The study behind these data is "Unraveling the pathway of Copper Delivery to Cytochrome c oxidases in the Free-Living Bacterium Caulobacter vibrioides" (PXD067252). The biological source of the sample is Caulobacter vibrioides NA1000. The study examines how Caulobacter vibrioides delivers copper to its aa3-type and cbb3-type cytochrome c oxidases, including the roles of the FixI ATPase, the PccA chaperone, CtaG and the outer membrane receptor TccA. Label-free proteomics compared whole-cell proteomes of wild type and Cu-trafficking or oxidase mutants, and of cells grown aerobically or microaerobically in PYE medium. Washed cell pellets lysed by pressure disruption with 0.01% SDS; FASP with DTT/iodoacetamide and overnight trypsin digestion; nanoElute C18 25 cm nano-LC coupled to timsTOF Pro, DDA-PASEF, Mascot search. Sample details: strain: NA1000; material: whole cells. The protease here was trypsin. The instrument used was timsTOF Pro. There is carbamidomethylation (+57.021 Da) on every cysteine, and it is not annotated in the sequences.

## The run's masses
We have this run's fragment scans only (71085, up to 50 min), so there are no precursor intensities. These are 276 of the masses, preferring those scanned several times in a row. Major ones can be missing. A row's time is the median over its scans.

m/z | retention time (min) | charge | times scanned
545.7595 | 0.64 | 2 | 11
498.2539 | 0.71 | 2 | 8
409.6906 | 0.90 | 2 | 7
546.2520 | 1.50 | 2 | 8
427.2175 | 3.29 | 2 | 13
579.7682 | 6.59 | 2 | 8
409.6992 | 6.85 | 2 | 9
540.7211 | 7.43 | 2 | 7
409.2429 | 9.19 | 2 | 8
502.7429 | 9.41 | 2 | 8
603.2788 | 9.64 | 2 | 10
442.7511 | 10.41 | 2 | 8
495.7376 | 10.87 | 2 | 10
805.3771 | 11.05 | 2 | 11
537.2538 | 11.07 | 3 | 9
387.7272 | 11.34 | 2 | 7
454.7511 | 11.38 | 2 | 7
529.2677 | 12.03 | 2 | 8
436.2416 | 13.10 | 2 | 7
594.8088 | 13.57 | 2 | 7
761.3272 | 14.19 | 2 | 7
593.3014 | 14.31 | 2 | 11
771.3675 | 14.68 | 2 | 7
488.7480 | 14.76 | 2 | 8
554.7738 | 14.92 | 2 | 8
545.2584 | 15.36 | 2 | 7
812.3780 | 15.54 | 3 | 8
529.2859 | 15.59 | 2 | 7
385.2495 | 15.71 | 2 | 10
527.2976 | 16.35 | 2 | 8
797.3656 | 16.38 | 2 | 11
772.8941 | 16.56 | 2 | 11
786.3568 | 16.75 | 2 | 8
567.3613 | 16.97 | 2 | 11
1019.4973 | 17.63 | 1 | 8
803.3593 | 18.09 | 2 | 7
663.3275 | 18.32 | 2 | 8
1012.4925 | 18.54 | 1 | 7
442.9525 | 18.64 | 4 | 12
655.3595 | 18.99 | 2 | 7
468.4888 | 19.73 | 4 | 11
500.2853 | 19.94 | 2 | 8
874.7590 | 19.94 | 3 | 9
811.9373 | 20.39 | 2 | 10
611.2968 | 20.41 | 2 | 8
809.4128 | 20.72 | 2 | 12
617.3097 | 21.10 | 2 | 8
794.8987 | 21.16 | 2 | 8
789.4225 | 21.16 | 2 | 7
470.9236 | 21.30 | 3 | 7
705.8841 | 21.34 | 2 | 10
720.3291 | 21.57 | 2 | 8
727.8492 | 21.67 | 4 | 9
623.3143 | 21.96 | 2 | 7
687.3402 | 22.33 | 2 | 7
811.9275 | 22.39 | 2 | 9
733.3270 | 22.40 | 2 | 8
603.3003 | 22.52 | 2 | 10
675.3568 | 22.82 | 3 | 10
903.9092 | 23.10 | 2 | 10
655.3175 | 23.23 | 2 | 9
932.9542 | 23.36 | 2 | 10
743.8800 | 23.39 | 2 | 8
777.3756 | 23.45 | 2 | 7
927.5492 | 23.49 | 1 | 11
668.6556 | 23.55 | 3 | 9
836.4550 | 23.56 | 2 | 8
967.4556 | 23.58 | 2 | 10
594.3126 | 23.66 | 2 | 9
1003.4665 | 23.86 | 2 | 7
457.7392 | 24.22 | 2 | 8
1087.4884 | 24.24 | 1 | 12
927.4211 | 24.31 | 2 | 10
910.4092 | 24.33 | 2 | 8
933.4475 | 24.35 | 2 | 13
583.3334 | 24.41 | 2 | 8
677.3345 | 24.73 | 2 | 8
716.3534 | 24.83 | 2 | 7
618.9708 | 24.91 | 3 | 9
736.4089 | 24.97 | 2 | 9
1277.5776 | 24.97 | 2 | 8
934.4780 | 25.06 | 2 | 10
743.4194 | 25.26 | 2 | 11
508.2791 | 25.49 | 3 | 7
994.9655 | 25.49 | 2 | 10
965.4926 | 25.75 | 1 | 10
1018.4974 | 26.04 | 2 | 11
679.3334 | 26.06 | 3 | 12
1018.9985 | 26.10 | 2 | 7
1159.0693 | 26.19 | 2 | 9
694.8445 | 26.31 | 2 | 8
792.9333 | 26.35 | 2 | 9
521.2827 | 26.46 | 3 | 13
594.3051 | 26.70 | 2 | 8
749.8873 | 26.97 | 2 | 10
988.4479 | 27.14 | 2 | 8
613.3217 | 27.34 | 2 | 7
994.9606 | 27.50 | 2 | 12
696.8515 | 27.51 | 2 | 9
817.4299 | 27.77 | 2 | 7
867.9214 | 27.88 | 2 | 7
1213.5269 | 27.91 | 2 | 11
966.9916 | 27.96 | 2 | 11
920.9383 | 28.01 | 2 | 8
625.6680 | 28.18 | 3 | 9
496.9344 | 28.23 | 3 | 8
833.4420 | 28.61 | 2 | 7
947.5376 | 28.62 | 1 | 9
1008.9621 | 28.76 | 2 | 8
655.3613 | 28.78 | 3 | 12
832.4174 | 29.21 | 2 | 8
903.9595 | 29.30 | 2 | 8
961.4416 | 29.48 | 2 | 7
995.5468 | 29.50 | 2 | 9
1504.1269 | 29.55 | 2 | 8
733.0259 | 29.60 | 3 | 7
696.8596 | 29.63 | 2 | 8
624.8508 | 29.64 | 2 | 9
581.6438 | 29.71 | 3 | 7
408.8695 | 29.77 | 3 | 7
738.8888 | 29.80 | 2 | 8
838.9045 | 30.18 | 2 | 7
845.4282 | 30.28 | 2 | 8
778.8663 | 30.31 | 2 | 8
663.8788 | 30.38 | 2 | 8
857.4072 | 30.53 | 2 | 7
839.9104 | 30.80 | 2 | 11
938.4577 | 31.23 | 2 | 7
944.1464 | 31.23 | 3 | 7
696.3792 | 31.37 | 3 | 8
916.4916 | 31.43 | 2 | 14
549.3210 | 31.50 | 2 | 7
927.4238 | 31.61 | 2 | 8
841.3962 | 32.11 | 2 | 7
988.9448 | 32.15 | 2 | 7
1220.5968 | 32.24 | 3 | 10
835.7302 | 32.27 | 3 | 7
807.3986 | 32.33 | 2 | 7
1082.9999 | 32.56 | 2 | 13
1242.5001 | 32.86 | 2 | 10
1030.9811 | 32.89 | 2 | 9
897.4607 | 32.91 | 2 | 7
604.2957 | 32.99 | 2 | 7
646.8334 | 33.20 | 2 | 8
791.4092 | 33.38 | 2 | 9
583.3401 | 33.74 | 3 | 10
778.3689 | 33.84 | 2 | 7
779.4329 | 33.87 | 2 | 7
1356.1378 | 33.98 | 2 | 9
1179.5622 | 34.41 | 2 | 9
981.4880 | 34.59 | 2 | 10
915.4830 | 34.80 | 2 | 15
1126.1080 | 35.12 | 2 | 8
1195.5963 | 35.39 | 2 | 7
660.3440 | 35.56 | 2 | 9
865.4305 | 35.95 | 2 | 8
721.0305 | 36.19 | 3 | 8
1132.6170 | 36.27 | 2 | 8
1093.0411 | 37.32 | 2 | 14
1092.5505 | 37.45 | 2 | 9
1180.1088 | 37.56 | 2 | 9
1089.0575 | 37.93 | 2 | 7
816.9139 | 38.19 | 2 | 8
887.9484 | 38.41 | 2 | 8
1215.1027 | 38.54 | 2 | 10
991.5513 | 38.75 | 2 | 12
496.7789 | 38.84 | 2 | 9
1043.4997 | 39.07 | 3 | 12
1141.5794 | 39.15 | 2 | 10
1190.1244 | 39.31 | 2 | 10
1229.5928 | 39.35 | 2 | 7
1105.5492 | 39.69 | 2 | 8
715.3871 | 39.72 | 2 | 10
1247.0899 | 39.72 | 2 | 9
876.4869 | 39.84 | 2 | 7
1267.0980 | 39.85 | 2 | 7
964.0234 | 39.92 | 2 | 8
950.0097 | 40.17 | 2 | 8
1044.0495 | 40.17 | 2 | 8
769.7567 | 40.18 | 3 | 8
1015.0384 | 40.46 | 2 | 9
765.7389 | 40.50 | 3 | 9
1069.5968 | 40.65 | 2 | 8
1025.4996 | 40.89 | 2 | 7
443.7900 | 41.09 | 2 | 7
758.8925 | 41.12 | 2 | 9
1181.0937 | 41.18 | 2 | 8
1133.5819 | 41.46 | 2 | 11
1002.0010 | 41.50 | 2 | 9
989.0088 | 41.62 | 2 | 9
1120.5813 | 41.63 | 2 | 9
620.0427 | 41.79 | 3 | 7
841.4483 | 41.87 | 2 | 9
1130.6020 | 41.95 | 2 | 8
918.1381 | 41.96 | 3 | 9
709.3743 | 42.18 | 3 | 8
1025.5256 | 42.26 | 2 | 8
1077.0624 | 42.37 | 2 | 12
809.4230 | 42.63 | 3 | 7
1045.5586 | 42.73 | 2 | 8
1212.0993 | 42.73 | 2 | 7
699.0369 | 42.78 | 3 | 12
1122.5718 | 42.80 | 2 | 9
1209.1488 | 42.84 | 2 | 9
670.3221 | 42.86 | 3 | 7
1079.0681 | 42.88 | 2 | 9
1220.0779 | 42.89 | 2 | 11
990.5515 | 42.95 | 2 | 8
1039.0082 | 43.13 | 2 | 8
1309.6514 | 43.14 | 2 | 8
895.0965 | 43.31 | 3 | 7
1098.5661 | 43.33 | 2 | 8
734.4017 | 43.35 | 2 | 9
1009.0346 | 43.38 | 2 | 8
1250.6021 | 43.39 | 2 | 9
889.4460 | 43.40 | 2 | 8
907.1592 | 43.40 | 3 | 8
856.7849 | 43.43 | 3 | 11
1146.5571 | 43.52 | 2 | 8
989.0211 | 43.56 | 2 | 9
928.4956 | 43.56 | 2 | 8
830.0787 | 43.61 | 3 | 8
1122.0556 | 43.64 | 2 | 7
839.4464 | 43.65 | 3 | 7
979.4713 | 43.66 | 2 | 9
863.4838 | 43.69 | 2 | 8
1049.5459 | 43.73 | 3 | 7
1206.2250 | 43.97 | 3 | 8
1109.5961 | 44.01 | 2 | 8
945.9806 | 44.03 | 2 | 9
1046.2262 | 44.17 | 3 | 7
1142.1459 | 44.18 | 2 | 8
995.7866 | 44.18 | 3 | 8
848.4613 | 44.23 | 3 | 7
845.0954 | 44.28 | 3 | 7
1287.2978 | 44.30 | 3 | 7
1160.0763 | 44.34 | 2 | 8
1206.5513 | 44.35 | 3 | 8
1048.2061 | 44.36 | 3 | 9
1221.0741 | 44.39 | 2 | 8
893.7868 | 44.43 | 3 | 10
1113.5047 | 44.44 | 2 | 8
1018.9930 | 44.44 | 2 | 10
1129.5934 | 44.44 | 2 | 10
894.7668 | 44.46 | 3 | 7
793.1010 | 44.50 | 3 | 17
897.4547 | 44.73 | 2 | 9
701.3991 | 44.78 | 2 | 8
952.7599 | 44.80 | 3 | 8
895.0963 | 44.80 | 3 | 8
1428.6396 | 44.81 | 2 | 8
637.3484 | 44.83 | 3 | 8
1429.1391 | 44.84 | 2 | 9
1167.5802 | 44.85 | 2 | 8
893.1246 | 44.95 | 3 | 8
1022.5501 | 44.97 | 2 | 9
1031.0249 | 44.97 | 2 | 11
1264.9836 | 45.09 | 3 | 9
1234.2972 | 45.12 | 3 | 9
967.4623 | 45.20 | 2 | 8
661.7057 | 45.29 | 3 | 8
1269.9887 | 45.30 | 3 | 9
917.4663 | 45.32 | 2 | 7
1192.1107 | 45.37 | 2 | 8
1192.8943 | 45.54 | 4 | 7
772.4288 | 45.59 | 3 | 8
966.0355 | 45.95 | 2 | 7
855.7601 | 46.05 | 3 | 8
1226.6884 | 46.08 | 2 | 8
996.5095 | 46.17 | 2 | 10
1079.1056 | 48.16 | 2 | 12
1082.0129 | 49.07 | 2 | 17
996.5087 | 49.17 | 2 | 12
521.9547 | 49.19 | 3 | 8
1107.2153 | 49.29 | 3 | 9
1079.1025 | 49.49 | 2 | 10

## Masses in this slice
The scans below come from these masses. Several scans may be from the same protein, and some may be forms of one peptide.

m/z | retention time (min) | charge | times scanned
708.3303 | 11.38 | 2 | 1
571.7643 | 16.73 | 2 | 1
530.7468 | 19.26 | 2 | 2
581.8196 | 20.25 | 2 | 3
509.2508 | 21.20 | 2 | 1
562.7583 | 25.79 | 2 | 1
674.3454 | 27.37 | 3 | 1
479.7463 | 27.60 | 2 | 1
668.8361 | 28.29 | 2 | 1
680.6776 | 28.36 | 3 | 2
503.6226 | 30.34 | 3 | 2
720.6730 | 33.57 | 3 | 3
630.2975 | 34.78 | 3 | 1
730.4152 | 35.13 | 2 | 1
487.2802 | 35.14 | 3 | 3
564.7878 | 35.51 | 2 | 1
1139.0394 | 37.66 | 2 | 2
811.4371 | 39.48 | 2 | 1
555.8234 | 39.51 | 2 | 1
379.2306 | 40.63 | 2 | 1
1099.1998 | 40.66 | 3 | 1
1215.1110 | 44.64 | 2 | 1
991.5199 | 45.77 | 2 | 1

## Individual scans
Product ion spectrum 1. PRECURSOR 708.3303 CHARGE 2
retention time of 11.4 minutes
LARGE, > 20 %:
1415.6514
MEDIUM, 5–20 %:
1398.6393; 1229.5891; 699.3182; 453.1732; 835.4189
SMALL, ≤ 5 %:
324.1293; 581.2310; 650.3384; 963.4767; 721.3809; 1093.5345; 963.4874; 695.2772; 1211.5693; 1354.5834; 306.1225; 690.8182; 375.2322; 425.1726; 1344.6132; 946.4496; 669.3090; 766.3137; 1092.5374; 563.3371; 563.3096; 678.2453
Leading candidate: ADHEQNASTSTVR (0.99)
What each peak is: 375.2322 [y3]; 563.3096 [y5]; 650.3384 [y6]; 721.3809 [y7]; 835.4189 [y8]; 963.4874 [y9]; 1092.5374 [y10]; 1229.5891 [y11]; 1344.6132 [y12]; 324.1293 [b3]; 453.1732 [b4]; 581.2310 [b5]; 695.2772 [b6]; 766.3137 [b7]; 946.4496 [y9-NH3]; 1211.5693 [y11-H2O]; 306.1225 [b3-H2O]; 678.2453 [b6-NH3]; 699.3182 [p-H2O++]; 1415.6514 [p]

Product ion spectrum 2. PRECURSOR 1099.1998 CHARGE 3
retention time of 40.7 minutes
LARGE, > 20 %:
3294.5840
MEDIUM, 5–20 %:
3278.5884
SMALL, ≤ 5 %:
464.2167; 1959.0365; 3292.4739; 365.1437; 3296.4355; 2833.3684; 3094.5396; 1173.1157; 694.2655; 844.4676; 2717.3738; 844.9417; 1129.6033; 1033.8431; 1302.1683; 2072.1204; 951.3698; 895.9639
Leading candidate: SNYVDDEQSGELGLTYTRPLAPNWALETR (0.90)
What each peak is: 1959.0365 [y17]; 2072.1204 [y18]; 1129.6033 [y20++]; 1173.1157 [y21++]; 2717.3738 [y24]; 3094.5396 [y27]; 365.1437 [b3]; 464.2167 [b4]; 694.2655 [b6]; 951.3698 [b8]

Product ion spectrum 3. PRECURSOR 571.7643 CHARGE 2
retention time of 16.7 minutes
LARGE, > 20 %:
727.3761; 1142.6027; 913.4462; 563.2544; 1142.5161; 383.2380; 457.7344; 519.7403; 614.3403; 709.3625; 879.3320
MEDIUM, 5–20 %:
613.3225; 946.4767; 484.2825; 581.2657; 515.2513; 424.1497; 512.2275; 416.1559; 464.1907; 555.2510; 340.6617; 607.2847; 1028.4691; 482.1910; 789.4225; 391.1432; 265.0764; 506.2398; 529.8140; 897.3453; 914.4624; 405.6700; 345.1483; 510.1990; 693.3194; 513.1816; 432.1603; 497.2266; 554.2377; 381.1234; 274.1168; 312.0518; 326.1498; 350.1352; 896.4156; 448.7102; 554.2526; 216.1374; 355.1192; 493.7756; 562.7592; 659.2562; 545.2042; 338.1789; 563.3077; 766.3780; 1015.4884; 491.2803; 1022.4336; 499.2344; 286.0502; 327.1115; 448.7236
Leading candidate: NDWNETHVK (0.99)
What each peak is: 383.2380 [y3]; 484.2825 [y4]; 613.3225 [y5]; 727.3761 [y6]; 913.4462 [y7]; 1028.4691 [y8]; 416.1559 [b3]; 897.3453 [b7]; 709.3625 [y6-H2O]; 896.4156 [y7-NH3]; 448.7102 [y7-NH3++]; 506.2398 [y8-NH3++]; 513.1816 [b4-NH3]; 879.3320 [b7-H2O]; 562.7592 [p-H2O++]; 563.2544 [p-NH3++]; 1142.5161 [p]; 338.1789 [int THV]

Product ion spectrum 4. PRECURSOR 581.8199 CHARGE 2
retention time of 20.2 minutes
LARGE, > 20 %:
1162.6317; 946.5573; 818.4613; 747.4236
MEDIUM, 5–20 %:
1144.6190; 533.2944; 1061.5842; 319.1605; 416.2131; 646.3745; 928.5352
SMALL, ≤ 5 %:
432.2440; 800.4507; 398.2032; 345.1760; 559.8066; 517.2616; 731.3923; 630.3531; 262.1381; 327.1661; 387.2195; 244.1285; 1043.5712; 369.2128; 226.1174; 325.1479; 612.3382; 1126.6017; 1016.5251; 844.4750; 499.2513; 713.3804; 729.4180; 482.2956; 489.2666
Leading candidate: TDKATLTIGDK (0.99)
What each peak is: 262.1381 [y2]; 319.1605 [y3]; 432.2440 [y4]; 533.2944 [y5]; 646.3745 [y6]; 747.4236 [y7]; 818.4613 [y8]; 946.5573 [y9]; 1061.5842 [y10]; 345.1760 [b3]; 416.2131 [b4]; 517.2616 [b5]; 731.3923 [b7]; 844.4750 [b8]; 1016.5251 [b10]; 244.1285 [y2-H2O]; 729.4180 [y7-H2O]; 800.4507 [y8-H2O]; 1043.5712 [y10-H2O]; 327.1661 [b3-H2O]; 398.2032 [b4-H2O]; 499.2513 [b5-H2O]; 612.3382 [b6-H2O]; 713.3804 [b7-H2O]; 489.2666 [a5]; 1162.6317 [p]

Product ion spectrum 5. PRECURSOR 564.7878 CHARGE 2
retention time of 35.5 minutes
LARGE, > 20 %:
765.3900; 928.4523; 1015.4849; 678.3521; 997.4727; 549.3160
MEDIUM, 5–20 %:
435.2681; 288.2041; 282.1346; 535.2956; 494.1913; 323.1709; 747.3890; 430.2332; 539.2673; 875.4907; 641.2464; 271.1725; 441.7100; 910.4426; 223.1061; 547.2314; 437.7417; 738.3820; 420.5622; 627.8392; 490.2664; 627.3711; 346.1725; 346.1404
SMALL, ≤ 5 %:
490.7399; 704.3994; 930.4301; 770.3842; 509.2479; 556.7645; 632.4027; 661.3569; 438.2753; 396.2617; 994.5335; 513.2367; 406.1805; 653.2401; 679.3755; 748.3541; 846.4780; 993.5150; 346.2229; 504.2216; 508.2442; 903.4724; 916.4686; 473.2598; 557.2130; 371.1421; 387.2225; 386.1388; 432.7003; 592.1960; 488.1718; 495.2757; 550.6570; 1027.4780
Leading candidate: LSYSENFLR (0.99)
What each peak is: 288.2041 [y2]; 435.2681 [y3]; 549.3160 [y4]; 678.3521 [y5]; 765.3900 [y6]; 928.4523 [y7]; 1015.4849 [y8]; 508.2442 [y8++]; 271.1725 [y2-NH3]; 747.3890 [y6-H2O]; 748.3541 [y6-NH3]; 910.4426 [y7-H2O]; 997.4727 [y8-H2O]; 346.1725 [b3-H2O]; 494.1913 [int YSEN]

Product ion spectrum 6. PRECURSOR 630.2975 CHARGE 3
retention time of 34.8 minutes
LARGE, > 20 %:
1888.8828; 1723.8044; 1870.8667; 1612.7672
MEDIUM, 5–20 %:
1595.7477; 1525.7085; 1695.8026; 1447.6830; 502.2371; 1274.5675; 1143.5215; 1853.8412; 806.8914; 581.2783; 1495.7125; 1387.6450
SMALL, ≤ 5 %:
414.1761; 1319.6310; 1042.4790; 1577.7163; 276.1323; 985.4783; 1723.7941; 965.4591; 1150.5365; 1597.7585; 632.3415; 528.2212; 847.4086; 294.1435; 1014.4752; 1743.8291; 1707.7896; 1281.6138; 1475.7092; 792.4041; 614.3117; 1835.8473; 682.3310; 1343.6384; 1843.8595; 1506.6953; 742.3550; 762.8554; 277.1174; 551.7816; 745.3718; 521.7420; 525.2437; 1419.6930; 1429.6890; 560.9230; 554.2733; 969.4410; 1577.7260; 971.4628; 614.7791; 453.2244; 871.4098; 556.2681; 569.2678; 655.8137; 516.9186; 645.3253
Leading candidate: FEHNITYHTMLHAQF (0.99)
What each peak is: 294.1435 [y2]; 502.2371 [y4]; 847.4086 [y7]; 1475.7092 [y12]; 1612.7672 [y13]; 806.8914 [y13++]; 871.4098 [y14++]; 581.2783 [y14+++]; 277.1174 [b2]; 414.1761 [b3]; 528.2212 [b4]; 742.3550 [b6]; 1042.4790 [b8]; 521.7420 [b8++]; 1143.5215 [b9]; 1274.5675 [b10]; 1387.6450 [b11]; 762.8554 [b12++]; 1595.7477 [b13]; 1723.8044 [b14]; 276.1323 [y2-H2O]; 1343.6384 [y11-H2O]; 1506.6953 [b12-H2O]; 1577.7260 [b13-H2O]; 1014.4752 [a8]; 1695.8026 [a14]; 1888.8828 [p]; 453.2244 [int MLHA]

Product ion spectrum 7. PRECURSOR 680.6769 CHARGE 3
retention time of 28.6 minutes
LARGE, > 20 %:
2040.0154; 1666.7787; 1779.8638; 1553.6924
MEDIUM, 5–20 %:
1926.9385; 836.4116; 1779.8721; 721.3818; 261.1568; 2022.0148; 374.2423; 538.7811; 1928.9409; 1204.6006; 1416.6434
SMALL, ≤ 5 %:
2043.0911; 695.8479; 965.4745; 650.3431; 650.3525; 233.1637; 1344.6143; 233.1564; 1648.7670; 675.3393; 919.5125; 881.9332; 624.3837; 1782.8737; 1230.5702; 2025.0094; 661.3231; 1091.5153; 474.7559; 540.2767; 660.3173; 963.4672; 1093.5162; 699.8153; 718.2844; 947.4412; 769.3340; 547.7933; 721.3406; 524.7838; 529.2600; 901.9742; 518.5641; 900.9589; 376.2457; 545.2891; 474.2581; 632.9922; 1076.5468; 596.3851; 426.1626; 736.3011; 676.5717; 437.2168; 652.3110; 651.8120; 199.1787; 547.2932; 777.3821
Leading candidate: IFILHADHEQN[+0.9840]ASTSTVR (0.99)
What each peak is: 650.3431 [y6]; 721.3818 [y7]; 836.4116 [y8]; 1093.5162 [y10]; 1230.5702 [y11]; 1416.6434 [y13]; 1553.6924 [y14]; 1666.7787 [y15]; 1779.8638 [y16]; 1926.9385 [y17]; 261.1568 [b2]; 374.2423 [b3]; 624.3837 [b5]; 474.2581 [b8++]; 1076.5468 [b9]; 538.7811 [b9++]; 1204.6006 [b10]; 660.3173 [b11++]; 695.8479 [b12++]; 947.4412 [y9-NH3]; 699.8153 [y13-H2O++]; 881.9332 [y16-NH3++]; 651.8120 [b11-NH3++]; 1648.7670 [b15-NH3]; 233.1637 [a2]; 2040.0154 [p]; 437.2168 [int LHAD]; 652.3110 [b11-NH3++ isotope]

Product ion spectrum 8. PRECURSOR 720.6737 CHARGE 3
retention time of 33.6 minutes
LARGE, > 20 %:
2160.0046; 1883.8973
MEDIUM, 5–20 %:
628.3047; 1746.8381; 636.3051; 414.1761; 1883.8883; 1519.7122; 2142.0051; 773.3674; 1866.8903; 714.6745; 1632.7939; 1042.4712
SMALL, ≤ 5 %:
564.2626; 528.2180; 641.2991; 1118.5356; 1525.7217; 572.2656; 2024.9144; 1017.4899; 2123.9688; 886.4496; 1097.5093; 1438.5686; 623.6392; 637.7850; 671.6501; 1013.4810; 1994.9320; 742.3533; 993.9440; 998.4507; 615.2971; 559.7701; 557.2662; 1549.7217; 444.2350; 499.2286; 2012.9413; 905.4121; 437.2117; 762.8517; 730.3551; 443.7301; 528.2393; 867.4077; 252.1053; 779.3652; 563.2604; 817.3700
Relative to scan 6, this peptide measures about 271.13 Da heavier. The peaks in common include scan 6's b3, b4, b6, b8 and b12++. Shifted by that mass, divided by the ion's charge: that scan's y4 to 773.3674 (y6 here), y7 to 1118.5356 (y9 here), y12 to 1746.8381 (y14 here), y13 to 1883.8973 (y15 here), y14+++ to 671.6501 (y16+++ here).
Leading candidate: FEHNITYHTMLHAQFDR (0.99)
What each peak is: 437.2117 [y3]; 636.3051 [y5]; 773.3674 [y6]; 886.4496 [y7]; 443.7301 [y7++]; 1017.4899 [y8]; 1118.5356 [y9]; 559.7701 [y9++]; 628.3047 [y10++]; 1519.7122 [y12]; 1632.7939 [y13]; 1746.8381 [y14]; 1883.8973 [y15]; 2012.9413 [y16]; 671.6501 [y16+++]; 414.1761 [b3]; 528.2180 [b4]; 641.2991 [b5]; 742.3533 [b6]; 905.4121 [b7]; 1042.4712 [b8]; 572.2656 [b9++]; 637.7850 [b10++]; 762.8517 [b12++]; 1866.8903 [y15-NH3]; 1994.9320 [y16-H2O]; 998.4507 [y16-NH3++]; 563.2604 [b9-H2O++]; 714.6745 [p-H2O+++]; 2160.0046 [p]

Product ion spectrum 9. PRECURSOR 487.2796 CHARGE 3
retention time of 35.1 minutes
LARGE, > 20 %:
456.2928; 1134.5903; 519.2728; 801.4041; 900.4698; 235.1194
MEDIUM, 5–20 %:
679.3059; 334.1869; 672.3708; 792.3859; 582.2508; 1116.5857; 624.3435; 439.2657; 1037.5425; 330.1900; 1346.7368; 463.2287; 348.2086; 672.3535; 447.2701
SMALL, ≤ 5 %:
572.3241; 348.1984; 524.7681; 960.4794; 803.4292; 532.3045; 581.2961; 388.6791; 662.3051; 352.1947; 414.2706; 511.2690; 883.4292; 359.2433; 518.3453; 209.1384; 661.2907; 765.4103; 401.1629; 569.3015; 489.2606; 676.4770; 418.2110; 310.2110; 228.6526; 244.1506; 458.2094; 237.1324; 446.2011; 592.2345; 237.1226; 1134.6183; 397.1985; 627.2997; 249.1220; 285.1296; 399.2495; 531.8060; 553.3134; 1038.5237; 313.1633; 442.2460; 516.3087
Leading candidate: LVIPHVETDPALR (0.99)
What each peak is: 359.2433 [y3]; 456.2928 [y4]; 228.6526 [y4++]; 672.3708 [y6]; 801.4041 [y7]; 900.4698 [y8]; 1037.5425 [y9]; 519.2728 [y9++]; 1134.5903 [y10]; 624.3435 [y11++]; 1346.7368 [y12]; 439.2657 [y4-NH3]; 553.3134 [y5-H2O]; 1116.5857 [y10-H2O]; 209.1384 [int HV-CO]; 235.1194 [int PH]; 237.1324 [int HV]; 310.2110 [int VIP]; 334.1869 [int PHV]; 447.2701 [int VIPH]; 463.2287 [int PHVE]; 679.3059 [int PHVETD]

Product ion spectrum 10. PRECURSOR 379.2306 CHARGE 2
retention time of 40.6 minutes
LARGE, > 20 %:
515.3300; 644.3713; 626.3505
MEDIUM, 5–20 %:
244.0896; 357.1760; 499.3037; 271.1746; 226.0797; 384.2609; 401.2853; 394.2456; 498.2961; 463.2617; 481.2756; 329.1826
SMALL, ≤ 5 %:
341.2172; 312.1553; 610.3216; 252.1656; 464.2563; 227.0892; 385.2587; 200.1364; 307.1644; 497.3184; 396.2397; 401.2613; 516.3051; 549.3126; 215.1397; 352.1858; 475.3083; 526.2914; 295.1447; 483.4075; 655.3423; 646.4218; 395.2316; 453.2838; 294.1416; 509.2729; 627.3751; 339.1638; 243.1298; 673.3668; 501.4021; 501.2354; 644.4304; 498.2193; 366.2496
Leading candidate: LEGGLRL (0.90)
What each peak is: 401.2853 [y3]; 515.3300 [y5]; 644.3713 [y6]; 243.1298 [b2]; 357.1760 [b4]; 626.3505 [b6]; 271.1746 [y2-NH3]; 384.2609 [y3-NH3]; 498.2961 [y5-NH3]; 339.1638 [b4-H2O]; 215.1397 [a2]; 329.1826 [a4]; 226.0797 [int EGG-H2O]; 244.0896 [int EGG]

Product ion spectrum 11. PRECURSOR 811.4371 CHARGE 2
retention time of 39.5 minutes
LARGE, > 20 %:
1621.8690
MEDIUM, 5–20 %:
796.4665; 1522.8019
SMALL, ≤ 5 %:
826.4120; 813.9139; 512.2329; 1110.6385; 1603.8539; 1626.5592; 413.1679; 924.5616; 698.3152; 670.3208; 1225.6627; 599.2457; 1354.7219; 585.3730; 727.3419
Leading candidate: VPAEDWKPNPVLTR (0.99)
What each peak is: 585.3730 [y5]; 796.4665 [y7]; 924.5616 [y8]; 1110.6385 [y9]; 1225.6627 [y10]; 1354.7219 [y11]; 1522.8019 [y13]; 512.2329 [b5]; 698.3152 [b6]; 826.4120 [b7]; 670.3208 [a6]; 1621.8690 [p]; 413.1679 [int PAED]; 599.2457 [int PAEDW]; 727.3419 [int PAEDWK]

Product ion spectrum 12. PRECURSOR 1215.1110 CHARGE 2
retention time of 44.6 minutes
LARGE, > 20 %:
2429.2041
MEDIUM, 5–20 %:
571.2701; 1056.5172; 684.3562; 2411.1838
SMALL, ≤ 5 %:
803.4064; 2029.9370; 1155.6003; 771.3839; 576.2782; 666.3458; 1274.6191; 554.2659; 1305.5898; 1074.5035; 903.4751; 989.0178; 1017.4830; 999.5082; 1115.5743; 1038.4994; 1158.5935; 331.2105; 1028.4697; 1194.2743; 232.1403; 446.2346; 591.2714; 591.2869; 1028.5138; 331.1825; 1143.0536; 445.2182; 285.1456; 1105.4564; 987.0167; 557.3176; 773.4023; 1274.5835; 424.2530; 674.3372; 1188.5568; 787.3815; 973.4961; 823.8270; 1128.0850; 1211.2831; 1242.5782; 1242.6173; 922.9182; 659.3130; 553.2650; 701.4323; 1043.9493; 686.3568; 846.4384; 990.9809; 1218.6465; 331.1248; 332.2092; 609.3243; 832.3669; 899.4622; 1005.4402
Leading candidate: EAEQLISDGLVSIDGEVVEDVGR (0.98)
What each peak is: 232.1403 [y2]; 331.2105 [y3]; 446.2346 [y4]; 674.3372 [y6]; 773.4023 [y7]; 1074.5035 [y10]; 1274.6191 [y12]; 571.2701 [b5]; 684.3562 [b6]; 771.3839 [b7]; 1056.5172 [b10]; 1155.6003 [b11]; 1242.6173 [b12]; 553.2650 [b5-H2O]; 666.3458 [b6-H2O]; 1038.4994 [b10-H2O]; 2429.2041 [p]

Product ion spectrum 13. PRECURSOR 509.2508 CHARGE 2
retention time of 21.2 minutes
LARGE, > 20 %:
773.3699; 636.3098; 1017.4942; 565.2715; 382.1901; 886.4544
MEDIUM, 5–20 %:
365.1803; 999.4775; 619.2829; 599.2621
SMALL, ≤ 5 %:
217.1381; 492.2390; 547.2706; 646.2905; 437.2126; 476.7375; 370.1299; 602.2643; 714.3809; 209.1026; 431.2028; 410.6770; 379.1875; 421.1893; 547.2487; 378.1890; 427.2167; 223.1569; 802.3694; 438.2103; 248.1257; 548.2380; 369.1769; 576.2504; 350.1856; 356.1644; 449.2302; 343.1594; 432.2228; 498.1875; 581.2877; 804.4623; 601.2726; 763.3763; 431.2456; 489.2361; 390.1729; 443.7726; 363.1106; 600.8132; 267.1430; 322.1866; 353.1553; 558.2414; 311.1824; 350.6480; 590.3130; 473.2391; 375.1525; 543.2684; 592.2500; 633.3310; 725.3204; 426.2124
Relative to scan 8, the neutral mass is about 1142.51 Da lighter. The peaks in common include scan 8's y3, y5, y6 and y7.
Leading candidate: MLHAQFDR (0.99)
What each peak is: 437.2126 [y3]; 565.2715 [y4]; 636.3098 [y5]; 773.3699 [y6]; 886.4544 [y7]; 382.1901 [b3]; 581.2877 [b5]; 619.2829 [y5-NH3]; 356.1644 [b6-NH3++]; 217.1381 [a2]; 1017.4942 [p]; 209.1026 [int HA]; 322.1866 [int LHA]

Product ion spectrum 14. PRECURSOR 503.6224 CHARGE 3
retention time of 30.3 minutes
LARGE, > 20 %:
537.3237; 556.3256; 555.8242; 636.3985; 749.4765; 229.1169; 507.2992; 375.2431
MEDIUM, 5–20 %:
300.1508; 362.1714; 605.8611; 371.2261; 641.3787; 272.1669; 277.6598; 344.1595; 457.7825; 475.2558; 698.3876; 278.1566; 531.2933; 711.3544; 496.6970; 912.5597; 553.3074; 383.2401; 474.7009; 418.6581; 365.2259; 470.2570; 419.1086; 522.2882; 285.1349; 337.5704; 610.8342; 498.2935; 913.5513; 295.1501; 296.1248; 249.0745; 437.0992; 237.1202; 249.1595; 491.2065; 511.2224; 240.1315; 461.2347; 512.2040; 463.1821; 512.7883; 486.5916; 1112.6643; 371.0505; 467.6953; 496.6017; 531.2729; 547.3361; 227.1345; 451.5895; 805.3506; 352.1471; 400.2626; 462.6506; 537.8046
Leading candidate: LDAVPTYLVHKPR (0.99)
What each peak is: 272.1669 [y2]; 400.2626 [y3]; 537.3237 [y4]; 636.3985 [y5]; 749.4765 [y6]; 375.2431 [y6++]; 507.2992 [y8++]; 555.8242 [y9++]; 698.3876 [y12++]; 229.1169 [b2]; 300.1508 [b3]; 383.2401 [y3-NH3]; 498.2935 [y8-H2O++]; 610.8342 [b11-NH3++]; 344.1595 [int PTY-H2O]; 362.1714 [int PTY]; 365.2259 [int VHK]; 461.2347 [int VPTY]; 475.2558 [int PTYL]; 556.3256 [y9++ isotope]

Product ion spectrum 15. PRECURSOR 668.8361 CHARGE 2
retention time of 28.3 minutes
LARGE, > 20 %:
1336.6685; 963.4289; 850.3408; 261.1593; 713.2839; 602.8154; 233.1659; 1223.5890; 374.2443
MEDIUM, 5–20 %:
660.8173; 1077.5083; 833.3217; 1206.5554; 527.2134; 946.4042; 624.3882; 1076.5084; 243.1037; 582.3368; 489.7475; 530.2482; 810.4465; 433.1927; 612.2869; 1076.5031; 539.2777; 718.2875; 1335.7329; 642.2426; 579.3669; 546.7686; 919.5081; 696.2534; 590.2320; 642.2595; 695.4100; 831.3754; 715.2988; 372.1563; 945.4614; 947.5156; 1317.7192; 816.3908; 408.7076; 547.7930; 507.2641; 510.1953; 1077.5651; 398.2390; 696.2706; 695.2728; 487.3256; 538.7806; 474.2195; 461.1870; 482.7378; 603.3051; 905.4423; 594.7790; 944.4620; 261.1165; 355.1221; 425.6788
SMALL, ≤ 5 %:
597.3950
Compared with scan 7, this peptide measures about 703.35 Da lighter. The peaks in common include scan 7's b2, b3, b5 and b9++. Moved by the same mass: that scan's y11 to 527.2134 (y4 here), y13 to 713.2839 (y6 here), y14 to 850.3408 (y7 here), y15 to 963.4289 (y8 here), y16 to 1076.5084 (y9 here).
Leading candidate: IFILHADHEQN (0.99)
What each peak is: 261.1165 [y2]; 527.2134 [y4]; 642.2426 [y5]; 713.2839 [y6]; 850.3408 [y7]; 425.6788 [y7++]; 963.4289 [y8]; 1076.5084 [y9]; 1223.5890 [y10]; 612.2869 [y10++]; 261.1593 [b2]; 374.2443 [b3]; 487.3256 [b4]; 624.3882 [b5]; 810.4465 [b7]; 947.5156 [b8]; 538.7806 [b9++]; 602.8154 [b10++]; 372.1563 [y3-H2O]; 510.1953 [y4-NH3]; 695.2728 [y6-H2O]; 696.2534 [y6-NH3]; 833.3217 [y7-NH3]; 946.4042 [y8-NH3]; 530.2482 [y9-NH3++]; 1206.5554 [y10-NH3]; 233.1659 [a2]; 919.5081 [a8]; 1336.6685 [p]; 461.1870 [int HADH]

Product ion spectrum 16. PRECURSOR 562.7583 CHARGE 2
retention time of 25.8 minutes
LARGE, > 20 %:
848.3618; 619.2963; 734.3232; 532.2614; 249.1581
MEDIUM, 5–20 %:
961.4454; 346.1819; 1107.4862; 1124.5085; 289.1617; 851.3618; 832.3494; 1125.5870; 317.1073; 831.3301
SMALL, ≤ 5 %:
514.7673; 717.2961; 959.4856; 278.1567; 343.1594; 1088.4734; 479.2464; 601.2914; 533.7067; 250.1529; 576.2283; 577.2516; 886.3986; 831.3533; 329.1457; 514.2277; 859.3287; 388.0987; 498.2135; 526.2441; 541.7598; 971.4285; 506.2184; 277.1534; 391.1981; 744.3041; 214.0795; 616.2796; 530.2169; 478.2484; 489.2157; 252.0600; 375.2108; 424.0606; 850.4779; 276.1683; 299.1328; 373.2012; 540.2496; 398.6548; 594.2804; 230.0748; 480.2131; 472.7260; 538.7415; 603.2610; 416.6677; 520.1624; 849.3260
Leading candidate: YLNDSWGGGR (0.99)
What each peak is: 289.1617 [y3]; 346.1819 [y4]; 532.2614 [y5]; 619.2963 [y6]; 734.3232 [y7]; 848.3618 [y8]; 961.4454 [y9]; 277.1534 [b2]; 391.1981 [b3]; 506.2184 [b4]; 717.2961 [y7-NH3]; 831.3301 [y8-NH3]; 576.2283 [b5-NH3]; 249.1581 [a2]; 1124.5085 [p]; 230.0748 [int ND]; 317.1073 [int NDS]; 343.1594 [int LND]

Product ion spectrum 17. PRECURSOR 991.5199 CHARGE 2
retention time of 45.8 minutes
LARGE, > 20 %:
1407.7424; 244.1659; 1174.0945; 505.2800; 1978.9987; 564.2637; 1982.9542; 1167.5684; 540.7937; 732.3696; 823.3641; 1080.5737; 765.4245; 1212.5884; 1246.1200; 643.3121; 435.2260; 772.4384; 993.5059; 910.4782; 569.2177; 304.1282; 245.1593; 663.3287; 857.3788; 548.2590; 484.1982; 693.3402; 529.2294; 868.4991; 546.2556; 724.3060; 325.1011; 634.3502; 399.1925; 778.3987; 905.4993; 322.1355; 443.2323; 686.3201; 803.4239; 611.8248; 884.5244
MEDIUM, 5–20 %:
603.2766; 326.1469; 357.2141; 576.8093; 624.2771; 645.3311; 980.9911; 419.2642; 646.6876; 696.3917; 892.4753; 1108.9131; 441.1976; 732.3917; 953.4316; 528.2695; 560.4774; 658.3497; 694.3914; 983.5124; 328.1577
Leading candidate: SSFLEVCYLLLNGELPK (0.90)
What each peak is: 244.1659 [y2]; 322.1355 [b3]; 435.2260 [b4]; 564.2637 [b5]; 663.3287 [b6]; 823.3641 [b7]; 1212.5884 [b10]; 304.1282 [b3-H2O]; 546.2556 [b5-H2O]; 645.3311 [b6-H2O]

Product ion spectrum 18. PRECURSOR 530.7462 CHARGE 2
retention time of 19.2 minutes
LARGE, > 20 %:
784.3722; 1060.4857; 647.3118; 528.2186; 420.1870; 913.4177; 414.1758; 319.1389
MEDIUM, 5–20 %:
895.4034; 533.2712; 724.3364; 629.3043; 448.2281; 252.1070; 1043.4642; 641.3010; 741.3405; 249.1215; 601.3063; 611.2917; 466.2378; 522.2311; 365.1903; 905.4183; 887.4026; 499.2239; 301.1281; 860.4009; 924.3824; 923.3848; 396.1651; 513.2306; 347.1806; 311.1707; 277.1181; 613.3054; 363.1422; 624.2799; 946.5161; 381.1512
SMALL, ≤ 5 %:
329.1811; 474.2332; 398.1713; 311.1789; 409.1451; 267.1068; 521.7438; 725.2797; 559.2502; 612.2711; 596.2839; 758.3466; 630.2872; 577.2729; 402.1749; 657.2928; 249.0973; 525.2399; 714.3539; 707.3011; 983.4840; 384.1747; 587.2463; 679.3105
Relative to scan 6, the neutral mass is about 828.39 Da lighter. Recurring here: scan 6's b2, b3 and b4. Moved by the same mass: scan 6's y12 to 647.3118 (y5 here), y13 to 784.3722 (y6 here).
Leading candidate: FEHNITYH (0.99)
What each peak is: 319.1389 [y2]; 420.1870 [y3]; 533.2712 [y4]; 647.3118 [y5]; 784.3722 [y6]; 913.4177 [y7]; 277.1181 [b2]; 414.1758 [b3]; 528.2186 [b4]; 641.3010 [b5]; 905.4183 [b7]; 301.1281 [y2-H2O]; 402.1749 [y3-H2O]; 629.3043 [y5-H2O]; 630.2872 [y5-NH3]; 384.1747 [y6-NH3++]; 895.4034 [y7-H2O]; 396.1651 [b3-H2O]; 624.2799 [b5-NH3]; 724.3364 [b6-H2O]; 887.4026 [b7-H2O]; 249.1215 [a2]; 613.3054 [a5]; 521.7438 [p-H2O++]; 522.2311 [p-NH3++]; 1060.4857 [p]; 249.0973 [int EH-H2O]; 252.1070 [int HN]; 267.1068 [int EH]; 311.1707 [int NIT-H2O]; 329.1811 [int NIT]; 363.1422 [int EHN-H2O]; 365.1903 [int HNI]; 381.1512 [int EHN]; 466.2378 [int HNIT]

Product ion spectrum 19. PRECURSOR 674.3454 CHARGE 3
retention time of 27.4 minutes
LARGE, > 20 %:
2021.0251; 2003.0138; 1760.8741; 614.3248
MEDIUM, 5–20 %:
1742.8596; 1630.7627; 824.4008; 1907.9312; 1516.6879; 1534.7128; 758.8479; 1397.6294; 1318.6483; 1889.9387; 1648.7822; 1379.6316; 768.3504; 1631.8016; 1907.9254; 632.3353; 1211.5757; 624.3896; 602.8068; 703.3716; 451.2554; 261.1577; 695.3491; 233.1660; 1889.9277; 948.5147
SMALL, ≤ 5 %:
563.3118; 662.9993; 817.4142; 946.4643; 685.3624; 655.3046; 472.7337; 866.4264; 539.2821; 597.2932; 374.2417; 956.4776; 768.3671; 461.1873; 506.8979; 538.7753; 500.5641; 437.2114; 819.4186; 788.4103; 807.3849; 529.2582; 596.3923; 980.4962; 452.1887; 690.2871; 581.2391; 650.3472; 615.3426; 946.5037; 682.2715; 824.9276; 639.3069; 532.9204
Relative to scan 7, this peptide measures about 18.99 Da lighter. Shared peaks include that scan's b2, b3, b5 and b9++. Shifted by that mass: that scan's y8 to 817.4142, y11 to 1211.5757, y13 to 1397.6294, y14 to 1534.7128, y16 to 1760.8741.
Leading candidate: IFILHADHEQNAS[-18.0106]TSTVR (0.80)
What each peak is: 563.3118 [y5]; 632.3353 [y6]; 703.3716 [y7]; 817.4142 [y8]; 1211.5757 [y11]; 1397.6294 [y13]; 1534.7128 [y14]; 824.4008 [y15++]; 1760.8741 [y16]; 1907.9312 [y17]; 261.1577 [b2]; 374.2417 [b3]; 624.3896 [b5]; 538.7753 [b9++]; 602.8068 [b10++]; 1318.6483 [b11]; 695.3491 [b12++]; 614.3248 [y6-H2O]; 685.3624 [y7-H2O]; 597.2932 [y11-H2O++]; 1379.6316 [y13-H2O]; 1516.6879 [y14-H2O]; 758.8479 [y14-H2O++]; 1630.7627 [y15-NH3]; 1742.8596 [y16-H2O]; 1889.9277 [y17-H2O]; 233.1660 [a2]; 596.3923 [a5]; 2021.0251 [p]; 437.2114 [int LHAD]; 461.1873 [int HADH]; 539.2821 [b9++ isotope]

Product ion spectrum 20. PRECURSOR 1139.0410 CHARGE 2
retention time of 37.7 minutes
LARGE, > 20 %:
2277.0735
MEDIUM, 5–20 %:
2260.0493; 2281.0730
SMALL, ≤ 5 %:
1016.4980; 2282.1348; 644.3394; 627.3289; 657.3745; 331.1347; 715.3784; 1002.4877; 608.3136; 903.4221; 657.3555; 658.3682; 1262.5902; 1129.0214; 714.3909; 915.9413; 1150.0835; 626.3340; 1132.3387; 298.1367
Leading candidate: SWGVTLSDGIGSSDSNGPGTNIR (0.90)
What each peak is: 657.3745 [y6]; 714.3909 [y7]; 1002.4877 [y21++]; 331.1347 [b3]; 644.3394 [b6]; 903.4221 [b9]; 1016.4980 [b10]; 915.9413 [y19-NH3++]; 626.3340 [b6-H2O]; 2277.0735 [p]

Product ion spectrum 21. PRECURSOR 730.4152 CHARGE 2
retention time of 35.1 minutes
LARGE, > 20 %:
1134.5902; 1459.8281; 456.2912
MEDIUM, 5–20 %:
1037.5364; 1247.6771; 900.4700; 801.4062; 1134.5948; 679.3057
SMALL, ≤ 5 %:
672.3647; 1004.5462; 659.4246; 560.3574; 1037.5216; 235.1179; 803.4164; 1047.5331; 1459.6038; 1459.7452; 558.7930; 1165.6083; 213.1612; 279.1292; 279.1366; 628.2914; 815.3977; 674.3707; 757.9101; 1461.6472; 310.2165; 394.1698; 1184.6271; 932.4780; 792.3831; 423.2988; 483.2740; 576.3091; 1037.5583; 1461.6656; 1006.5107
The same neutral mass as scan 9, at another charge and at about the same time. Shared peaks include scan 9's y4, y6, y7, y8, y9 and y10.
Leading candidate: LVIPHVETDPALR (0.99)
What each peak is: 456.2912 [y4]; 672.3647 [y6]; 801.4062 [y7]; 900.4700 [y8]; 1037.5364 [y9]; 1134.5902 [y10]; 1247.6771 [y11]; 213.1612 [b2]; 423.2988 [b4]; 560.3574 [b5]; 659.4246 [b6]; 1004.5462 [b9]; 558.7930 [y10-H2O++]; 1459.8281 [p]; 235.1179 [int PH]; 679.3057 [int PHVETD]

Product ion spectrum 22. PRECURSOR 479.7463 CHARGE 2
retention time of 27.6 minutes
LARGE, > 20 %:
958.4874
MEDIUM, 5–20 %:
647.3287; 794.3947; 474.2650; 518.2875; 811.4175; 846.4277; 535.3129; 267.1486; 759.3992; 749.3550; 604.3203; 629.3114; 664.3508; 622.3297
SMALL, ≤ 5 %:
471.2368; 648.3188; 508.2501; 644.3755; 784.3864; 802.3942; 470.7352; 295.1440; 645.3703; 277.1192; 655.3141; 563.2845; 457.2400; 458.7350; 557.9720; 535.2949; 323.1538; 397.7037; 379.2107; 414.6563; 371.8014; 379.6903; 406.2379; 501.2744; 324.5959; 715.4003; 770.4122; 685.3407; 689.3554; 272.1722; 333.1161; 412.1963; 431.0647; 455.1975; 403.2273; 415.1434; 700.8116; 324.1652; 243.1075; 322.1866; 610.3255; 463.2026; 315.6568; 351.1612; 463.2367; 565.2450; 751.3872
Leading candidate: FFEGFRR (0.80)
What each peak is: 535.3129 [y4]; 664.3508 [y5]; 811.4175 [y6]; 295.1440 [b2]; 784.3864 [b6]; 518.2875 [y4-NH3]; 647.3287 [y5-NH3]; 324.1652 [y5-NH3++]; 794.3947 [y6-NH3]; 397.7037 [y6-NH3++]; 463.2026 [b4-H2O]; 267.1486 [a2]; 470.7352 [p-H2O++]; 471.2368 [p-NH3++]; 958.4874 [p]

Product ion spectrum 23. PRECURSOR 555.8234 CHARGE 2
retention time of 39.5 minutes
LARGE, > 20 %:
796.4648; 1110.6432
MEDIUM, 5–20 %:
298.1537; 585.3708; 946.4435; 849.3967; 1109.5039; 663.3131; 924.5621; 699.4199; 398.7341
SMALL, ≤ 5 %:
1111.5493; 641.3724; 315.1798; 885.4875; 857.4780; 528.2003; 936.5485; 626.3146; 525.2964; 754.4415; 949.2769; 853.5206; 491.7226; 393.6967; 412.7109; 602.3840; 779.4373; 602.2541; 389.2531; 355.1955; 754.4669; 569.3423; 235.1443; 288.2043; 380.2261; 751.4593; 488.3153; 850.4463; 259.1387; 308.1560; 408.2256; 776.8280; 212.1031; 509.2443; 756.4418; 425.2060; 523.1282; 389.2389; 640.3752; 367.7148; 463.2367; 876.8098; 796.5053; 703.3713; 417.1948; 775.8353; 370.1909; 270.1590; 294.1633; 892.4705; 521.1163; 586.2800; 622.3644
Compared with scan 11, the neutral mass is about 511.23 Da lighter. Shared peaks include that scan's y5, y7 and y8. Shifted by that mass: scan 11's b7 to 315.1798 (b2 here).
Leading candidate: WKPNPVLTR (0.99)
What each peak is: 389.2531 [y3]; 488.3153 [y4]; 585.3708 [y5]; 699.4199 [y6]; 796.4648 [y7]; 398.7341 [y7++]; 924.5621 [y8]; 315.1798 [b2]; 936.5485 [b8]; 259.1387 [y2-NH3]; 779.4373 [y7-NH3]; 298.1537 [b2-NH3]; 509.2443 [b4-NH3]; 1110.6432 [p]; 212.1031 [int PN]; 408.2256 [int PNPV]

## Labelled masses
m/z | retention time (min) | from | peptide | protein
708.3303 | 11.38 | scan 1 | ADHEQNASTSTVR | Citrate synthase (A0A0H3C985)
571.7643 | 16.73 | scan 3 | NDWNETHVK | TonB-dependent receptor protein (A0A0H3C698)
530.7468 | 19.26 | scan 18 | FEHNITYH | Citrate synthase (A0A0H3C985)
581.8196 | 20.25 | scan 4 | TDKATLTIGDK | Citrate synthase (A0A0H3C985)
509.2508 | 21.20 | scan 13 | MLHAQFDR | Citrate synthase (A0A0H3C985)
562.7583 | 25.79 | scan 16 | YLNDSWGGGR | TonB-dependent receptor protein (A0A0H3C698)
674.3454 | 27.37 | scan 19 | IFILHADHEQNAS[-18.0106]TSTVR (uncertain) | Citrate synthase (A0A0H3C985), if the peptide is right
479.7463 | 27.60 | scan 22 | FFEGFRR (uncertain) | Citrate synthase (A0A0H3C985), if the peptide is right
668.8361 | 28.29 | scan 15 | IFILHADHEQN | Citrate synthase (A0A0H3C985)
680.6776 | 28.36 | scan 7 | IFILHADHEQN[+0.9840]ASTSTVR | Citrate synthase (A0A0H3C985)
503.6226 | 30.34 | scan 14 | LDAVPTYLVHKPR | Dual-specificity RNA pseudouridine synthase RluF (A0A0H3C4W2)
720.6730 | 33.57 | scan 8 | FEHNITYHTMLHAQFDR | Citrate synthase (A0A0H3C985)
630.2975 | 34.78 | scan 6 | FEHNITYHTMLHAQF | Citrate synthase (A0A0H3C985)
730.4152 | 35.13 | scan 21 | LVIPHVETDPALR | Acetyltransferase (A0A0H3C869)
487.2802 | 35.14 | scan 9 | LVIPHVETDPALR | Acetyltransferase (A0A0H3C869)
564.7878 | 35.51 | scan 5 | LSYSENFLR | Citrate synthase (A0A0H3C985)
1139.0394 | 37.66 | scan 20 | SWGVTLSDGIGSSDSNGPGTNIR | TonB-dependent receptor protein (A0A0H3C698)
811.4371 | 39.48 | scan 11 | VPAEDWKPNPVLTR | Citrate synthase (A0A0H3C985)
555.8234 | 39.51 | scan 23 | WKPNPVLTR | Citrate synthase (A0A0H3C985)
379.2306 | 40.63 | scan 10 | LEGGLRL | TonB-dependent receptor protein (A0A0H3C698)
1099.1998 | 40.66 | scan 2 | SNYVDDEQSGELGLTYTRPLAPNWALETR | TonB-dependent receptor protein (A0A0H3C698)
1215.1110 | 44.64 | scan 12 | EAEQLISDGLVSIDGEVVEDVGR | Dual-specificity RNA pseudouridine synthase RluF (A0A0H3C4W2)
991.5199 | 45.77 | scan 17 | SSFLEVCYLLLNGELPK | Citrate synthase (A0A0H3C985)

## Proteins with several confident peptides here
- Scans 1, 4, 5, 6, 7, 8, 11, 13, 15, 17, 18 and 23: 12 peptides of Citrate synthase (CCNA_01983, A0A0H3C985). These scans cover residues 2-12, 80-96, 103-119, 191-199, 204-217 and 222-239 of its 426 residues. Scans 19 and 22 may belong here too.
- Scans 2, 3, 10, 16 and 20: 5 peptides of TonB-dependent receptor protein (CCNA_00224, A0A0H3C698). These scans cover residues 175-197, 210-219, 260-288, 395-401 and 551-559 of its 681 residues.
- Scans 12 and 14: 2 peptides of Dual-specificity RNA pseudouridine synthase RluF (CCNA_00898, A0A0H3C4W2). These scans cover residues 29-51 and 69-81 of its 255 residues.